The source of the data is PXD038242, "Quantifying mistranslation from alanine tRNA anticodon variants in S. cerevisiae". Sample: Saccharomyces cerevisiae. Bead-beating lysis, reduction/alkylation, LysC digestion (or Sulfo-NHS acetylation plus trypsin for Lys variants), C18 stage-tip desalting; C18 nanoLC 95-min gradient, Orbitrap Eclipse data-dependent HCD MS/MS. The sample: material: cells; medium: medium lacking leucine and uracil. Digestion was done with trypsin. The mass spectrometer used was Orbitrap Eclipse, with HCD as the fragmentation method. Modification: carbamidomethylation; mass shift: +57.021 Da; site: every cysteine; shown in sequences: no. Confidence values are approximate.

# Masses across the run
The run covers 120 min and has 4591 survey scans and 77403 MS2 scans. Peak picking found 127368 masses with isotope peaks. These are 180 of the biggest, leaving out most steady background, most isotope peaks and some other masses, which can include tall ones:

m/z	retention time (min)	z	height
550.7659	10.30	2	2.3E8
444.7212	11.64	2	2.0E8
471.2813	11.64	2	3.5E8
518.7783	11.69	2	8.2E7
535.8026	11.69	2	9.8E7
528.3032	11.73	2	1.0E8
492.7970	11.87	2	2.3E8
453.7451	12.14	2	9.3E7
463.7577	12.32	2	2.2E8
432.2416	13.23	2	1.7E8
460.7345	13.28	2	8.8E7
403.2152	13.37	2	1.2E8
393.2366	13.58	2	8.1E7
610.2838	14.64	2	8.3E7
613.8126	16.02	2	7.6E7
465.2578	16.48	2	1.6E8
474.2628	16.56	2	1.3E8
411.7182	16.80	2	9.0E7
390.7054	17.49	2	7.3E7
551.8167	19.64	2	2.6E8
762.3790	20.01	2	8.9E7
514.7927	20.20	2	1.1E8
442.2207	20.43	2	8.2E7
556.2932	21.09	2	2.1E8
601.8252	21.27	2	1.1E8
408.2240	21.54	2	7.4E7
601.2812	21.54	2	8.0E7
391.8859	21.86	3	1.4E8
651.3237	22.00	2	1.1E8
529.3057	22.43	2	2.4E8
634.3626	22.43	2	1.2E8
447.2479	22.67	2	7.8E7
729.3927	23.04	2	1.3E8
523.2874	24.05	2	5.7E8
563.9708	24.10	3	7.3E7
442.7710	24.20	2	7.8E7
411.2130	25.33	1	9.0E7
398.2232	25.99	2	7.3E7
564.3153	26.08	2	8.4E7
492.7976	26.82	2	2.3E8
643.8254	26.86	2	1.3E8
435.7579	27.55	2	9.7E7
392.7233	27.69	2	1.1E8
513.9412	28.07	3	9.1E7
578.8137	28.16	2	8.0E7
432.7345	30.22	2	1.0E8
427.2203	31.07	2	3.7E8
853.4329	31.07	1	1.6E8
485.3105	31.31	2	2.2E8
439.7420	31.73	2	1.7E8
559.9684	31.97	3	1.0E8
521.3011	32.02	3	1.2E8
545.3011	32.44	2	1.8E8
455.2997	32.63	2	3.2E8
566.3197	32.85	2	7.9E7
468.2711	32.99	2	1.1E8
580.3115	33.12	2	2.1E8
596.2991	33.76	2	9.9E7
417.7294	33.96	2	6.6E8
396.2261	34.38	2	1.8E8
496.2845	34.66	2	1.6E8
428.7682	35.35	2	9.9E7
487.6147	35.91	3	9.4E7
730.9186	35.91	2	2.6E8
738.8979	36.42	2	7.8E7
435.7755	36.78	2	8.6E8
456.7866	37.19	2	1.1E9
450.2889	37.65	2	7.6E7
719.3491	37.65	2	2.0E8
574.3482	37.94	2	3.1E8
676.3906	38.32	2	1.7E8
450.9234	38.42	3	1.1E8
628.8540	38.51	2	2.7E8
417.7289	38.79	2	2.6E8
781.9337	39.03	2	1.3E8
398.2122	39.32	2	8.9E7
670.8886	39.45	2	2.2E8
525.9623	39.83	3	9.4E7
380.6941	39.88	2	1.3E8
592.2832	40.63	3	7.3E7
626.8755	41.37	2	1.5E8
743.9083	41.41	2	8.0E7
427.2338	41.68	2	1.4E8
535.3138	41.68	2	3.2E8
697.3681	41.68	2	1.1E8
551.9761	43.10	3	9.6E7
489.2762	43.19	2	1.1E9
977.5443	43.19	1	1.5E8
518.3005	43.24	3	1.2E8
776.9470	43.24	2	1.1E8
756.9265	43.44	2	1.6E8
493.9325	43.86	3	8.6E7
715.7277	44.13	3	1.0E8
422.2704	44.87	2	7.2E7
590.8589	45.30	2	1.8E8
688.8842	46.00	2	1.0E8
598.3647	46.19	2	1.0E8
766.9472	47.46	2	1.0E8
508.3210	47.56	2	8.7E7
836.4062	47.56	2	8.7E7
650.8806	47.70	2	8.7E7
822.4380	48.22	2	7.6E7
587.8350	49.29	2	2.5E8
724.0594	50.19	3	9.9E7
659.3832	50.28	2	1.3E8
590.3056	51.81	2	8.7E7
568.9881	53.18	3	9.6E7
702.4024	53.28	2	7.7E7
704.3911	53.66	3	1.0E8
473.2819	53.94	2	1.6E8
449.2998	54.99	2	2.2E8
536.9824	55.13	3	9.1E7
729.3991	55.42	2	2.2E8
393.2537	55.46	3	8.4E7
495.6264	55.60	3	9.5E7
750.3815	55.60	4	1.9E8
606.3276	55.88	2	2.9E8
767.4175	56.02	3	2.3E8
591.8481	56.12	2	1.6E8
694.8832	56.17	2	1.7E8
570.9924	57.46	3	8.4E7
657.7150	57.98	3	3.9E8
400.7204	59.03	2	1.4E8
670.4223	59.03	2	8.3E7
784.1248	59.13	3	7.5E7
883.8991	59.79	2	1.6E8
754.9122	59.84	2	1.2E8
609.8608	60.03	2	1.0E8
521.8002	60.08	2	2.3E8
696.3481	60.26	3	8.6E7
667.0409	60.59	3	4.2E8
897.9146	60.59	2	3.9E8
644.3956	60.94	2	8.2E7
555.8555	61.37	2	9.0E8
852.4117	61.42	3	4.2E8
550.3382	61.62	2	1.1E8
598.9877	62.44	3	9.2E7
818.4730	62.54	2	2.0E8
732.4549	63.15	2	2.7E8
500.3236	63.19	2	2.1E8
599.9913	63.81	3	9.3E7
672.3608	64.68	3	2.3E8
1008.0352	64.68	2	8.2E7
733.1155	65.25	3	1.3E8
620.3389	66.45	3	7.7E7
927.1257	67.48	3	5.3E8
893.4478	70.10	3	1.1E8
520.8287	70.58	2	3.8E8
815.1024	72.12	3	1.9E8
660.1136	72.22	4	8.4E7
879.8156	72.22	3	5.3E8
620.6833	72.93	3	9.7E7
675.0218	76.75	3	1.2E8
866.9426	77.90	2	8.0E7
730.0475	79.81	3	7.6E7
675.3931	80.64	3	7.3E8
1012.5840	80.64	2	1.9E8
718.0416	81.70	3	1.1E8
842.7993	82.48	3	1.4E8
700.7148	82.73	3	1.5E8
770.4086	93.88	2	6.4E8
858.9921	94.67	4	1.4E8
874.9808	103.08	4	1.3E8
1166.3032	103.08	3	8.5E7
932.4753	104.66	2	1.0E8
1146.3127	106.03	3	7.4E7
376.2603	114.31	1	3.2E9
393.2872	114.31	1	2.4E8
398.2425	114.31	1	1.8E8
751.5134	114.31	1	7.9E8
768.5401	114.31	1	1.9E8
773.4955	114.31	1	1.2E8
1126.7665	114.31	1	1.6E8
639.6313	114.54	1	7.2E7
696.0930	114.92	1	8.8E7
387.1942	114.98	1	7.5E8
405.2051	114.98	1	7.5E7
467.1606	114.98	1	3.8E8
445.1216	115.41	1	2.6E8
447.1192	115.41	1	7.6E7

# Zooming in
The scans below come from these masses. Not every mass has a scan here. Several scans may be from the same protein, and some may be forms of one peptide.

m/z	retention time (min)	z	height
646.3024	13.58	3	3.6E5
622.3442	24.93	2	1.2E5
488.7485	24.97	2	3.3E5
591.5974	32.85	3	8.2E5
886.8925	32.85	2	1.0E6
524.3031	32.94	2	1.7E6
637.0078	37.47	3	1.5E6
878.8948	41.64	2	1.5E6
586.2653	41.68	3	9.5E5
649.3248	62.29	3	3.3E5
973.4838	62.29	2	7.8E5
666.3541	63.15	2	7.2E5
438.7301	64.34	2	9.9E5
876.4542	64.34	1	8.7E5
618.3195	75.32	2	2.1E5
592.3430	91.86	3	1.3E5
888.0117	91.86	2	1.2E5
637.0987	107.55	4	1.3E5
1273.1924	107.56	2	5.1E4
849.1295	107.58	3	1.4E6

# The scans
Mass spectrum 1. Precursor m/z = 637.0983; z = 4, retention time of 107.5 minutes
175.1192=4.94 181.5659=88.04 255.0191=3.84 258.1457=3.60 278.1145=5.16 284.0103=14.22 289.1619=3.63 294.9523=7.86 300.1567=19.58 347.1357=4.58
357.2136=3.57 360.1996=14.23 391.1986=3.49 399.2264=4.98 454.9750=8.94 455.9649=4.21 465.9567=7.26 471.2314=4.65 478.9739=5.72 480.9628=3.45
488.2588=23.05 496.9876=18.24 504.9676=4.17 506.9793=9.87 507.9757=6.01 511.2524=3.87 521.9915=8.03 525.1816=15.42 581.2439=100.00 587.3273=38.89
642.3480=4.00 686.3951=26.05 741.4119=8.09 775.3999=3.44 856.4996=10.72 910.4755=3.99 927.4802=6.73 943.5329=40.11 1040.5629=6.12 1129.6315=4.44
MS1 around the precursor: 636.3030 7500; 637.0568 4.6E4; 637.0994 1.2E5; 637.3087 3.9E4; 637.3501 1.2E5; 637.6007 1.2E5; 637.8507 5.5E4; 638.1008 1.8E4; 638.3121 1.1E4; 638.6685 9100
Ions assigned: y(1) +R at 175.1192, y(2) +N at 289.1619, y(3) +A at 360.1996, y(4) +Q at 488.2588, y(5) +V at 587.3273, y(6) +V at 686.3951, y(7) +K(+42.01) at 856.4996, y(8) +S at 943.5329, y(10) +SV at 1129.6315, b(3) +ADL at 300.1567, b(4) +V at 399.2264, b(9) at 927.4802, b(10) +L at 1040.5629, y(4)-NH3 at 471.2314, VSK(+42.01) internal at 357.2136
First choice: ADLVGEATK(+42.01)LVYNSVSK(+42.01)VVQANR (85%)

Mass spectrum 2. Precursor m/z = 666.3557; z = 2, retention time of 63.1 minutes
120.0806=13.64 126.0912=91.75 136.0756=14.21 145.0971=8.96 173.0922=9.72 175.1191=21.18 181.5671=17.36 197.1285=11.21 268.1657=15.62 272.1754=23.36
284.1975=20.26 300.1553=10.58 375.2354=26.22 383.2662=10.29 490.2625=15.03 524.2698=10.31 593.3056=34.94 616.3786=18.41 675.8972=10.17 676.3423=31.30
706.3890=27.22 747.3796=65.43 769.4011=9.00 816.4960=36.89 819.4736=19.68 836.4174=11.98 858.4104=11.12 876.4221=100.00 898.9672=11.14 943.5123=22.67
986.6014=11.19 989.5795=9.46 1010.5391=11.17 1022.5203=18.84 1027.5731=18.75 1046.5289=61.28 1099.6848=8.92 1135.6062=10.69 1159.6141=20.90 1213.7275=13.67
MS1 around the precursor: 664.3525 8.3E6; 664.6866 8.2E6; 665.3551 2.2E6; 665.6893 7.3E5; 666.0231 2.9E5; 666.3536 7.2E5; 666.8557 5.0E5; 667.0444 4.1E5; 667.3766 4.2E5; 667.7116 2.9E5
Ions assigned: y(1) +R at 175.1191, y(3) +SI at 375.2354, y(4) +D at 490.2625, y(5) +W at 676.3423, y(6) +A at 747.3796, y(7) +E at 876.4221, y(8) +K(+42.01) at 1046.5289, y(9) +L at 1159.6141, b(2) +AT at 173.0922, y(7)-H2O at 858.4104, b(3)-H2O at 268.1657, a(2) at 145.0971, LK(+42.01) internal at 284.1975, K(+42.01)E internal at 300.1553, K(ac)-NH3 immonium at 126.0912
First choice: ATLK(+42.01)EAWDSIR (99%)

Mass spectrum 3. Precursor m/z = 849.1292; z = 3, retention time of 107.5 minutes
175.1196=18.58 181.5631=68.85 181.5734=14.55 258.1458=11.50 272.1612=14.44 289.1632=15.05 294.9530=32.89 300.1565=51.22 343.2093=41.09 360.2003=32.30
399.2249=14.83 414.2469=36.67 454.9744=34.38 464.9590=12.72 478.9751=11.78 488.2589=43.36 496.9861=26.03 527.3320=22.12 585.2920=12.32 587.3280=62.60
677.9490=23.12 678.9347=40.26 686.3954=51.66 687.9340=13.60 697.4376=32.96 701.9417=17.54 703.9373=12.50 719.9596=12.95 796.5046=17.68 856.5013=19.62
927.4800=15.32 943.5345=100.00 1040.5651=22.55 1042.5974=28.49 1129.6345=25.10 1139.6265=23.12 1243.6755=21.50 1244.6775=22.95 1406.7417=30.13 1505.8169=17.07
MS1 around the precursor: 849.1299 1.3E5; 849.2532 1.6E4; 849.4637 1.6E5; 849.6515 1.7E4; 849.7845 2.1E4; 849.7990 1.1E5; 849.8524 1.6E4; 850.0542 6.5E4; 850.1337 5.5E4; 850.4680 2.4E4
The same neutral mass as scan 1, at another charge and at about the same time. Recurring here: that scan's y(2), y(3), y(4), y(5), y(6), y(7), y(8) and y(10).
Ions assigned: y(1) +R at 175.1196, y(2) +N at 289.1632, y(3) +A at 360.2003, y(4) +Q at 488.2589, y(5) +V at 587.3280, y(6) +V at 686.3954, y(7) +K(+42.01) at 856.5013, y(8) +S at 943.5345, y(9) +V at 1042.5974, y(10) +S at 1129.6345, y(11) +N at 1243.6755, y(12) +Y at 1406.7417, y(13) +V at 1505.8169, b(3) +ADL at 300.1565, b(4) +V at 399.2249, b(6) +GE at 585.2920, b(9) +ATK(+42.01) at 927.4800, b(10) +L at 1040.5651, b(11) +V at 1139.6265, a(3) at 272.1612, SK(+42.01) internal at 258.1458, y(11) isotope at 1244.6775
First choice: ADLVGEATK(+42.01)LVYNSVSK(+42.01)VVQANR (90%)

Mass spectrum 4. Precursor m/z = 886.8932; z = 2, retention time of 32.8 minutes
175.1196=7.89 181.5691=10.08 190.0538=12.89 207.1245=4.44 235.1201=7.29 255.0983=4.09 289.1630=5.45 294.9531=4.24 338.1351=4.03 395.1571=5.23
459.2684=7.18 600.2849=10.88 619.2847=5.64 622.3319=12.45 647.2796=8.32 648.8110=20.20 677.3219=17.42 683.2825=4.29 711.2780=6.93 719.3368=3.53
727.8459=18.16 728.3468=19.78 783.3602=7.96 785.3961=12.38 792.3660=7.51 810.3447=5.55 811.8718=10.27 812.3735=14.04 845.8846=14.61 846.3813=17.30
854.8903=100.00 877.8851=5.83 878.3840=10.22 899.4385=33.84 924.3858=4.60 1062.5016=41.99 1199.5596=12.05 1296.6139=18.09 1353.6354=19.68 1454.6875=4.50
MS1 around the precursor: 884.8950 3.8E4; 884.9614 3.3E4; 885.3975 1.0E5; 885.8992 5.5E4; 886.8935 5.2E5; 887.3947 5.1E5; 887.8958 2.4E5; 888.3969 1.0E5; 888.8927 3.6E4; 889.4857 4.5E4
Ions assigned: y(1) +R at 175.1196, y(2) +N at 289.1630, y(3) +K(+42.01) at 459.2684, y(4) +Y at 622.3319, y(5) +Y at 785.3961, y(6) +N at 899.4385, y(7) +Y at 1062.5016, y(8) +H at 1199.5596, y(8)++ at 600.2849, y(9) +P at 1296.6139, y(9)++ at 648.8110, y(10) +G at 1353.6354, y(10)++ at 677.3219, y(11) +T at 1454.6875, y(11)++ at 727.8459, y(12)++ +E at 792.3660, b(1) +(+42.01)-M(+15.99) at 190.0538, b(6) at 711.2780, y(11)-NH3++ at 719.3368, y(12)-H2O++ at 783.3602, b(2)-CH4SO at 255.0983, b(6)-CH4SO at 647.2796, b(7)-CH4SO at 810.3447, b(8)-CH4SO at 924.3858, a(6) at 683.2825, p-CH4SO++ at 854.8903, p-H2O++ at 877.8851, p-NH3++ at 878.3840, PH-CO internal at 207.1245, PH internal at 235.1201, y(11)++ isotope at 728.3468
First choice: (+42.01)-M(+15.99)ETGPHYNYYK(+42.01)NR (99%)

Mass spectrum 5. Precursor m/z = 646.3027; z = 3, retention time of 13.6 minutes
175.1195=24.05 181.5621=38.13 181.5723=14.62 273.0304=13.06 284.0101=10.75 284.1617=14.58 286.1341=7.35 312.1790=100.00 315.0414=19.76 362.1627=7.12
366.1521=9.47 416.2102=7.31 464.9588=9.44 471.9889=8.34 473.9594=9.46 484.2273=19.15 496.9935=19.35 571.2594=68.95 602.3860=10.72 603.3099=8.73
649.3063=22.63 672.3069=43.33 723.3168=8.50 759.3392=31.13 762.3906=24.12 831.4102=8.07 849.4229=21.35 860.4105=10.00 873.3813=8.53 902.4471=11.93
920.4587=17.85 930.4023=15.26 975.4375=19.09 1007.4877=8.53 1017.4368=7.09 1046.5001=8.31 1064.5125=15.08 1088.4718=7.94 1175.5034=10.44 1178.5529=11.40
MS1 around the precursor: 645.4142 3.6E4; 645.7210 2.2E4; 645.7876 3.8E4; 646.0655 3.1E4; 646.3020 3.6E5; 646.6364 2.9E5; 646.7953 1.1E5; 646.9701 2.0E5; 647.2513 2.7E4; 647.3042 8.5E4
Ions assigned: y(1) +R at 175.1195, y(2) +H at 312.1790, y(4) +GD at 484.2273, y(5) +S at 571.2594, y(5)++ at 286.1341, y(6) +T at 672.3069, y(7) +S at 759.3392, y(8) +N at 873.3813, y(9) +G at 930.4023, y(10) +S at 1017.4368, y(11) +A at 1088.4718, y(12) +S at 1175.5034, b(2) +(+42.01)-AK(+42.01) at 284.1617, b(5) +NNH at 649.3063, b(6) +I at 762.3906, b(7) +S at 849.4229, b(8) +A at 920.4587, b(9) +S at 1007.4877, b(10) +G at 1064.5125, b(11) +N at 1178.5529, b(7)-H2O at 831.4102, b(7)-H2O++ at 416.2102, b(8)-H2O at 902.4471, b(10)-H2O at 1046.5001, NNH internal at 366.1521
First choice: (+42.01)-AK(+42.01)NNHISASGNSTSGDHR (99%)

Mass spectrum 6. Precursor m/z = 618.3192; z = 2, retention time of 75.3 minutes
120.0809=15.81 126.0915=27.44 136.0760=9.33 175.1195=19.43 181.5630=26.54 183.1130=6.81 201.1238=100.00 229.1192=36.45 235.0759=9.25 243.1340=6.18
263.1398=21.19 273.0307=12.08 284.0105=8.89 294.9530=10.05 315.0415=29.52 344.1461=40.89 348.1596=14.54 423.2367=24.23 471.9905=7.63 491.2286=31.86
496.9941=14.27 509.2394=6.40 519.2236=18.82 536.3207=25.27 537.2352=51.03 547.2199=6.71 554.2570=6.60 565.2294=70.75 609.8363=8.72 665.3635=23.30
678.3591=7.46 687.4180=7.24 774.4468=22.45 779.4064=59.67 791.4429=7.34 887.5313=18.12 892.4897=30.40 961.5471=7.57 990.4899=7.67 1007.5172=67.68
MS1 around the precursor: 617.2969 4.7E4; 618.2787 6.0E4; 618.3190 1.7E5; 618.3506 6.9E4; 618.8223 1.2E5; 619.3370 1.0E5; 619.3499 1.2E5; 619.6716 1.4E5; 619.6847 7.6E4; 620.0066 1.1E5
Ions assigned: y(1) +R at 175.1195, y(3) +FT at 423.2367, y(4) +I at 536.3207, y(5) +E at 665.3635, y(6) +N at 779.4064, y(7) +L at 892.4897, y(8) +D at 1007.5172, b(2) +DL at 229.1192, b(3) +D at 344.1461, y(8)-NH3 at 990.4899, a(2) at 201.1238, EI internal at 243.1340, F immonium at 120.0809
First choice: DLDLNEIFTR (99%)

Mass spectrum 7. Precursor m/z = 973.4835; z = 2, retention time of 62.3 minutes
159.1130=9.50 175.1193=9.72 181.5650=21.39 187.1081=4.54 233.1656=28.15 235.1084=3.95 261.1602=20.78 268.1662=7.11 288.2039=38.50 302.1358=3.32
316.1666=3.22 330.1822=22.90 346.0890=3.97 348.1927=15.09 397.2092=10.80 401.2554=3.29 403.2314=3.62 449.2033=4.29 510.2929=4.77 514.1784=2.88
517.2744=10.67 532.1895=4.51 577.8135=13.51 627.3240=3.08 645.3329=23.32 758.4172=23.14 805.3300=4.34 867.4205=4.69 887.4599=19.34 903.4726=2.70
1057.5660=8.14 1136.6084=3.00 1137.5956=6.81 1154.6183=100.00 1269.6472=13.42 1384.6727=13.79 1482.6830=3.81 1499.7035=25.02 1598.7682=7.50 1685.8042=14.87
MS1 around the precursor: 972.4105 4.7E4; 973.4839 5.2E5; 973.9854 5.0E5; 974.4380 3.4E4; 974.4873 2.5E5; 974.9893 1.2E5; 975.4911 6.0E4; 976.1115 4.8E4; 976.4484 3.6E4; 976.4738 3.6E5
Ions assigned: y(1) +R at 175.1193, y(2) +I at 288.2039, y(3) +D at 403.2314, y(4) +N at 517.2744, y(5) +Q at 645.3329, y(6) +I at 758.4172, y(7) +E at 887.4599, y(8) +K(+42.01) at 1057.5660, y(9) +P at 1154.6183, y(9)++ at 577.8135, y(10) +D at 1269.6472, y(11) +D at 1384.6727, y(12) +D at 1499.7035, y(13) +V at 1598.7682, y(14) +S at 1685.8042, b(2) +IF at 261.1602, b(3) +S at 348.1927, y(5)-H2O at 627.3240, y(9)-H2O at 1136.6084, y(9)-NH3 at 1137.5956, y(12)-NH3 at 1482.6830, b(3)-H2O at 330.1822, a(2) at 233.1656, SV-CO internal at 159.1130, SV internal at 187.1081, FS internal at 235.1084, PK(+42.01) internal at 268.1662, SVD internal at 302.1358, DDD internal at 346.0890, PK(+42.01)E internal at 397.2092, FSVD internal at 449.2033, PK(+42.01)EI internal at 510.2929
First choice: IFSVDDDPK(+42.01)EIQNDIR (99%)

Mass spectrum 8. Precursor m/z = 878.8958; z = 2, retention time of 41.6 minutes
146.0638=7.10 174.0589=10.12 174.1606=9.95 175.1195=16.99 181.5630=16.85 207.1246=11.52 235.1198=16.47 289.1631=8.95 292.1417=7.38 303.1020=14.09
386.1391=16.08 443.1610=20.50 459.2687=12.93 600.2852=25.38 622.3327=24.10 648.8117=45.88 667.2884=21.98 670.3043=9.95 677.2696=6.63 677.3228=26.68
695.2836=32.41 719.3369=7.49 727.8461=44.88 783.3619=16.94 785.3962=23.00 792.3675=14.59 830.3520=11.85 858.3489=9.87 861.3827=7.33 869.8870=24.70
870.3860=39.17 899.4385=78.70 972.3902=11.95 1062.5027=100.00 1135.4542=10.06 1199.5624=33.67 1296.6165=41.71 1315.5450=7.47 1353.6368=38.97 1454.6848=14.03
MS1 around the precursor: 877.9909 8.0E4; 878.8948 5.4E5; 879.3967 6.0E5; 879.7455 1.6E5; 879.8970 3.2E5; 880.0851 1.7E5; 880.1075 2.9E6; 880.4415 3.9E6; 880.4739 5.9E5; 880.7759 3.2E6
Compared with scan 4, the neutral mass is about 15.99 Da lighter. Recurring here: scan 4's y(8)++, y(9), y(9)++, y(10), y(10)++, y(11), y(11)++ and y(12)++. Moved by the same mass: scan 4's b(1) to 174.0589, b(6) to 695.2836.
Ions assigned: y(1) +R at 175.1195, y(2) +N at 289.1631, y(3) +K(+42.01) at 459.2687, y(4) +Y at 622.3327, y(5) +Y at 785.3962, y(6) +N at 899.4385, y(7) +Y at 1062.5027, y(8) +H at 1199.5624, y(8)++ at 600.2852, y(9) +P at 1296.6165, y(9)++ at 648.8117, y(10) +G at 1353.6368, y(10)++ at 677.3228, y(11) +T at 1454.6848, y(11)++ at 727.8461, y(12)++ +E at 792.3675, b(1) +(+42.01)-M at 174.0589, b(2) +E at 303.1020, b(6) at 695.2836, b(7) +Y at 858.3489, b(8) +N at 972.3902, b(9) +Y at 1135.4542, y(11)-NH3++ at 719.3369, y(12)-H2O++ at 783.3619, b(3)-H2O at 386.1391, b(4)-H2O at 443.1610, b(6)-H2O at 677.2696, a(1) at 146.0638, a(6) at 667.2884, a(7) at 830.3520, p-H2O++ at 869.8870, p-NH3++ at 870.3860, PH-CO internal at 207.1246, PH internal at 235.1198, GPH internal at 292.1417
First choice: (+42.01)-METGPHYNYYK(+42.01)NR (99%)

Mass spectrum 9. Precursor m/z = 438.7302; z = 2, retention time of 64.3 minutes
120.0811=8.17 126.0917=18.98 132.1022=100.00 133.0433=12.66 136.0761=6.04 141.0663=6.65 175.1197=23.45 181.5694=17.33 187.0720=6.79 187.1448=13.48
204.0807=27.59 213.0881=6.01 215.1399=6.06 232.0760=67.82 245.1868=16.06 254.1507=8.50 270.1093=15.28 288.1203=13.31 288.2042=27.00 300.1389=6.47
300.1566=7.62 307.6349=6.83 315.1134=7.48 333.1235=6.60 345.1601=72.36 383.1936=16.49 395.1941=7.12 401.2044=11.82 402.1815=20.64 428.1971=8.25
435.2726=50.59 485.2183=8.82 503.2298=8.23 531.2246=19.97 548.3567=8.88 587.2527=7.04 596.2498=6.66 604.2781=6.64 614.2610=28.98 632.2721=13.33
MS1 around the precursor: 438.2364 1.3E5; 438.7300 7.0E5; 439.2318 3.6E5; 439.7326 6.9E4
Ions assigned: y(1) +L at 132.1022, y(2) +L at 245.1868, b(2) +CA at 232.0760, b(3) +L at 345.1601, b(4) +G at 402.1815, b(5) +E at 531.2246, b(6) +T at 632.2721, b(6)-H2O at 614.2610, a(1) at 133.0433, a(2) at 204.0807, a(5) at 503.2298, a(6) at 604.2781, GE internal at 187.0720, TL-CO internal at 187.1448, TL internal at 215.1399, GET-H2O internal at 270.1093, GET internal at 288.1203, LGE internal at 300.1566, LGET internal at 401.2044
First choice: CALGETLL (98%)

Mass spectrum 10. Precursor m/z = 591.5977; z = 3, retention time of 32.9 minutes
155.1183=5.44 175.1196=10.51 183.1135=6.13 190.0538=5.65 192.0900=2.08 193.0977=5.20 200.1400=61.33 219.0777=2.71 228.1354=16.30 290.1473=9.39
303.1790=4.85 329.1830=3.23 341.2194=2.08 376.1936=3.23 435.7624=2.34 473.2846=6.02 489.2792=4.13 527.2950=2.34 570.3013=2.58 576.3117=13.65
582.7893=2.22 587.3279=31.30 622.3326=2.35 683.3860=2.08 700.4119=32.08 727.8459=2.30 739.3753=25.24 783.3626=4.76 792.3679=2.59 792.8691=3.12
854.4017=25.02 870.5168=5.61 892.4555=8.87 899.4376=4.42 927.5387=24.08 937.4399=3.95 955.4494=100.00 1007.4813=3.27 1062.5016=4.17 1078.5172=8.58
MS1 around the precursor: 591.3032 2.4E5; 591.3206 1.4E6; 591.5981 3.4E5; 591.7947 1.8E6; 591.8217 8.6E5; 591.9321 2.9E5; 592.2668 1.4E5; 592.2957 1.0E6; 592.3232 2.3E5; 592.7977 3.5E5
The same neutral mass as scan 4, at another charge and at about the same time. Shared peaks include scan 4's b(1), y(1), y(4), y(6), y(7), y(11)++ and y(12)++.
Ions assigned: y(1) +R at 175.1196, y(4) +YK(+42.01)N at 622.3326, y(6) +NY at 899.4376, y(7) +Y at 1062.5016, y(11)++ at 727.8459, y(12)++ +E at 792.3679, b(1) +(+42.01)-M(+15.99) at 190.0538, y(12)-H2O++ at 783.3626, y(12)++ isotope at 792.8691
First choice: (+42.01)-M(+15.99)ETGPHYNYYK(+42.01)NR (90%)

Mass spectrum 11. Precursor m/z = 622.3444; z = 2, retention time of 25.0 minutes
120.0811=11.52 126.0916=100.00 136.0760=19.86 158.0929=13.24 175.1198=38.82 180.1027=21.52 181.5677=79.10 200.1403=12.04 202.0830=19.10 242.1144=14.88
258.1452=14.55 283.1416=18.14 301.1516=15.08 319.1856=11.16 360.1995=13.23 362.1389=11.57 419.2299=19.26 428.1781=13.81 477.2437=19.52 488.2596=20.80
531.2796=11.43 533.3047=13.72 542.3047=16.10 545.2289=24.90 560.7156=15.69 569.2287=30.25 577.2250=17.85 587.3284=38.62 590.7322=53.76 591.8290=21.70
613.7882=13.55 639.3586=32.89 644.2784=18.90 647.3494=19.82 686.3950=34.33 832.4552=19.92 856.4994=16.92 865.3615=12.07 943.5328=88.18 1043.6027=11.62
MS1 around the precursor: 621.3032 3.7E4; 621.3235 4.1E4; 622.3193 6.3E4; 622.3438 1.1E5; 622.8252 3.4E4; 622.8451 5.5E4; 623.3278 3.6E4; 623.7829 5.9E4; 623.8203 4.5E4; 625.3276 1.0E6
Relative to scan 1, this peptide measures about 1301.69 Da lighter. Shared peaks include that scan's y(1), y(3), y(4), y(5), y(6), y(7) and y(8).
Ions assigned: y(1) +R at 175.1198, y(3) +AN at 360.1995, y(4) +Q at 488.2596, y(5) +V at 587.3284, y(6) +V at 686.3950, y(7) +K(+42.01) at 856.4994, y(8) +S at 943.5328, b(2) +NS at 202.0830, b(3) +V at 301.1516, y(1)-NH3 at 158.0929, b(3)-H2O at 283.1416, K(ac)-NH3 immonium at 126.0916
First choice: NSVSK(+42.01)VVQANR (99%)

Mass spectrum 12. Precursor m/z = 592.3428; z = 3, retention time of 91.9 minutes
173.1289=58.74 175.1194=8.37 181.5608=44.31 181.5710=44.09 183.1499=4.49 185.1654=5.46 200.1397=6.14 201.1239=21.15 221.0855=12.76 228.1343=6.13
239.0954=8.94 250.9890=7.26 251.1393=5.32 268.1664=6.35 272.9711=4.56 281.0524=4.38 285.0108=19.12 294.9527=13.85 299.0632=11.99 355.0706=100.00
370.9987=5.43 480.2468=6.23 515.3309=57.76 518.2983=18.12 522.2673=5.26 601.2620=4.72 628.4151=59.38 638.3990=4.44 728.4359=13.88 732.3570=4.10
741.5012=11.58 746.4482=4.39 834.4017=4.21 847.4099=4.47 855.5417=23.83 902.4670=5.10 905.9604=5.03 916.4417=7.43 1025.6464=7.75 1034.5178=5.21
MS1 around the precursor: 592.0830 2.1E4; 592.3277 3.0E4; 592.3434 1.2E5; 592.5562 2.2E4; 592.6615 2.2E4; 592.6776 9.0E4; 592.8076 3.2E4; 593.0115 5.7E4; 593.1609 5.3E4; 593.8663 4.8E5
Ions assigned: y(1) +R at 175.1194, y(4) +GK(+42.01)I at 515.3309, y(5) +I at 628.4151, y(6) +I at 741.5012, y(7) +N at 855.5417, y(8) +K(+42.01) at 1025.6464, b(2) +TV at 201.1239, b(9) at 1034.5178, b(7)-H2O at 732.3570, b(8)-H2O at 902.4670, a(2) at 173.1289, NI-CO internal at 200.1397, NI internal at 228.1343
First choice: TVFDSSLK(+42.01)NIIGK(+42.01)IR (90%)

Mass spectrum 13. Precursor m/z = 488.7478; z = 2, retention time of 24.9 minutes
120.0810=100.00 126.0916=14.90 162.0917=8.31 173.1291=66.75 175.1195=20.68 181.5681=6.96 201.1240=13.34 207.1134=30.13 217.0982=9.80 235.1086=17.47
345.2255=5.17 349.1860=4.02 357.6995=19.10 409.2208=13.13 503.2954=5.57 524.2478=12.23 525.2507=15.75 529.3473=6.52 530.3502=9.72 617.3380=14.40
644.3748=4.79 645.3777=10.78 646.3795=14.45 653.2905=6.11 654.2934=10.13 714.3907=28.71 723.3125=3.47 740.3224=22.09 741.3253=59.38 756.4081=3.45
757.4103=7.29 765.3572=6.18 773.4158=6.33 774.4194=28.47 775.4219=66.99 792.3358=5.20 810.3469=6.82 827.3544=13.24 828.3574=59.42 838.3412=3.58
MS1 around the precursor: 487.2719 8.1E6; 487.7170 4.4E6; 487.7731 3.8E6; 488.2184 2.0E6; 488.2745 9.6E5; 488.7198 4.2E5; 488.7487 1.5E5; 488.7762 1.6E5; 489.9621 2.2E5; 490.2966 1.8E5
Ions assigned: y(1) +R at 175.1195, y(4) +QSI at 503.2954, y(5) +N at 617.3380, y(6) +P at 714.3907, y(6)++ at 357.6995, y(6)-NH3++ at 349.1860, a(2) at 235.1086, F immonium at 120.0810
First choice: FDPNQSIR (85%)

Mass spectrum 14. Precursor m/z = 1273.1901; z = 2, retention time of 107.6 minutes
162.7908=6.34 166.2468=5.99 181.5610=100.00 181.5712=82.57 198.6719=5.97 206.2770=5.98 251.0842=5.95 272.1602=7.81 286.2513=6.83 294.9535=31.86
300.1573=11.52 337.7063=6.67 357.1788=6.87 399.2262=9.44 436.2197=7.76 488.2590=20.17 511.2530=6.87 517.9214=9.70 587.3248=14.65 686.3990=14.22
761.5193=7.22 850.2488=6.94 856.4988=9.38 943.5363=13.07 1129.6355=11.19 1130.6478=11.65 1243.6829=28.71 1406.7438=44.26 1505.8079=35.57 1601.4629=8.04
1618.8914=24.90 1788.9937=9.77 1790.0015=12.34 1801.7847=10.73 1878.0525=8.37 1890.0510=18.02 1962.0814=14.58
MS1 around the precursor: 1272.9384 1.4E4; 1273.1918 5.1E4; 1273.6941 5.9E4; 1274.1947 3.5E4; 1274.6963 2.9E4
The same neutral mass as scan 3, in a different charge state and at about the same time. Shared peaks include that scan's y(5), y(6), y(7), y(8), y(10), y(11), y(12) and y(13).
Ions assigned: y(4) at 488.2590, y(5) +V at 587.3248, y(6) +V at 686.3990, y(7) +K(+42.01) at 856.4988, y(8) +S at 943.5363, y(10) +SV at 1129.6355, y(11) +N at 1243.6829, y(12) +Y at 1406.7438, y(13) +V at 1505.8079, y(14) +L at 1618.8914, y(15) +K(+42.01) at 1788.9937, y(16) +T at 1890.0510, b(3) +ADL at 300.1573, b(4) +V at 399.2262, a(3) at 272.1602, VGEA internal at 357.1788, y(10) isotope at 1130.6478, y(15) isotope at 1790.0015
First choice: ADLVGEATK(+42.01)LVYNSVSK(+42.01)VVQANR (90%)

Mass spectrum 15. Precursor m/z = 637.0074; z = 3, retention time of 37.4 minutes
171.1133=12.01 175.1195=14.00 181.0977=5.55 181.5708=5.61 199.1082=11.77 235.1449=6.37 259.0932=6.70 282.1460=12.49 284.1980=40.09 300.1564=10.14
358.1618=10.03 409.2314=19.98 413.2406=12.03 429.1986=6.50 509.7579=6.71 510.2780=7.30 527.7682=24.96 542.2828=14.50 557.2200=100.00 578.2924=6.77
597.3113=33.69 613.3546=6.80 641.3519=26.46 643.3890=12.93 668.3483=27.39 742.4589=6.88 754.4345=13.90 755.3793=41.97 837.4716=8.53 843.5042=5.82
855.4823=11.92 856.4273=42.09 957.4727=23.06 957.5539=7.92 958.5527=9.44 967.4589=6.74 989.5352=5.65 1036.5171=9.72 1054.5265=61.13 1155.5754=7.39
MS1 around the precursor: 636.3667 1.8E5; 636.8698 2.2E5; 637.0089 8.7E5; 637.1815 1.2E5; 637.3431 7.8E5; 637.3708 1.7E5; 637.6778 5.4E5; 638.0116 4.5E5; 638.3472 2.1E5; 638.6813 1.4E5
Ions assigned: y(1) +R at 175.1195, y(3) +PH at 409.2314, y(4) +T at 510.2780, y(5) +S at 597.3113, y(6) +A at 668.3483, y(7) +S at 755.3793, y(8) +T at 856.4273, y(9) +T at 957.4727, y(10) +P at 1054.5265, y(10)++ at 527.7682, y(11) +T at 1155.5754, y(11)++ at 578.2924, b(2) +(+42.01)-LK at 284.1980, b(3) +E at 413.2406, b(4) +E at 542.2828, b(5) +V at 641.3519, b(6) +L at 754.4345, b(7) +T at 855.4823, y(10)-H2O at 1036.5171, b(7)-H2O at 837.4716, a(5) at 613.3546, TP-CO internal at 171.1133, TP-H2O internal at 181.0977, TP internal at 199.1082, EE internal at 259.0932, TPT-H2O internal at 282.1460, TPT internal at 300.1564, EEV internal at 358.1618
First choice: (+42.01)-LKEEVLTPTTSASTPHR (50%); else LK(+42.01)EEVLTPTTSASTPHR (45%)
Same sequence; the site is what is uncertain.

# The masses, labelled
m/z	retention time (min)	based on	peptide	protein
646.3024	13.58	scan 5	(+42.01)-AK(+42.01)NNHISASGNSTSGDHR	VNX1
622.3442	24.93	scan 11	NSVSK(+42.01)VVQANR	CAR1
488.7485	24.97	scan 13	FDPNQSIR	MUK1
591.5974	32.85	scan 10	(+42.01)-M(+15.99)ETGPHYNYYK(+42.01)NR	CAR1
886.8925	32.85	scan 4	(+42.01)-M(+15.99)ETGPHYNYYK(+42.01)NR	CAR1
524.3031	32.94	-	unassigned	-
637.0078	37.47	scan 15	(+42.01)-LKEEVLTPTTSASTPHR (site uncertain)	VNX1
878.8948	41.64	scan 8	(+42.01)-METGPHYNYYK(+42.01)NR	CAR1
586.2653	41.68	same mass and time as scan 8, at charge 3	(+42.01)-METGPHYNYYK(+42.01)NR	CAR1
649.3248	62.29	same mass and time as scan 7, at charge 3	IFSVDDDPK(+42.01)EIQNDIR	VNX1
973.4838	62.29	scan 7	IFSVDDDPK(+42.01)EIQNDIR	VNX1
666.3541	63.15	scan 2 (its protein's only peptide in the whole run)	ATLK(+42.01)EAWDSIR	COX20 (rests on one peptide)
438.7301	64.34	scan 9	CALGETLL	CAR1
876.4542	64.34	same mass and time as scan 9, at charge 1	CALGETLL	CAR1
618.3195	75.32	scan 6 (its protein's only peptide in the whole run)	DLDLNEIFTR	PRP9 (rests on one peptide)
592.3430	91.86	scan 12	TVFDSSLK(+42.01)NIIGK(+42.01)IR	MUK1
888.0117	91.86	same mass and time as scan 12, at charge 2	TVFDSSLK(+42.01)NIIGK(+42.01)IR	MUK1
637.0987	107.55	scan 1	ADLVGEATK(+42.01)LVYNSVSK(+42.01)VVQANR	CAR1
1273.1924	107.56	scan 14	ADLVGEATK(+42.01)LVYNSVSK(+42.01)VVQANR	CAR1
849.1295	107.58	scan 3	ADLVGEATK(+42.01)LVYNSVSK(+42.01)VVQANR	CAR1

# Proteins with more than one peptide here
- Scans 1, 3, 4, 8, 9, 10, 11 and 14: 4 peptides of Arginase (CAR1, P00812). These scans cover residues 1-13, 92-114 and 326-333 of its 333 residues.
- Scans 5, 7 and 15: 3 peptides of Low affinity vacuolar monovalent cation/H(+) antiporter (VNX1, P42839). These scans cover residues 2-52 of its 908 residues.
- Scans 12 and 13: 2 peptides of Protein MUK1 (MUK1, Q02866). These scans cover residues 15-22 and 481-495 of its 612 residues.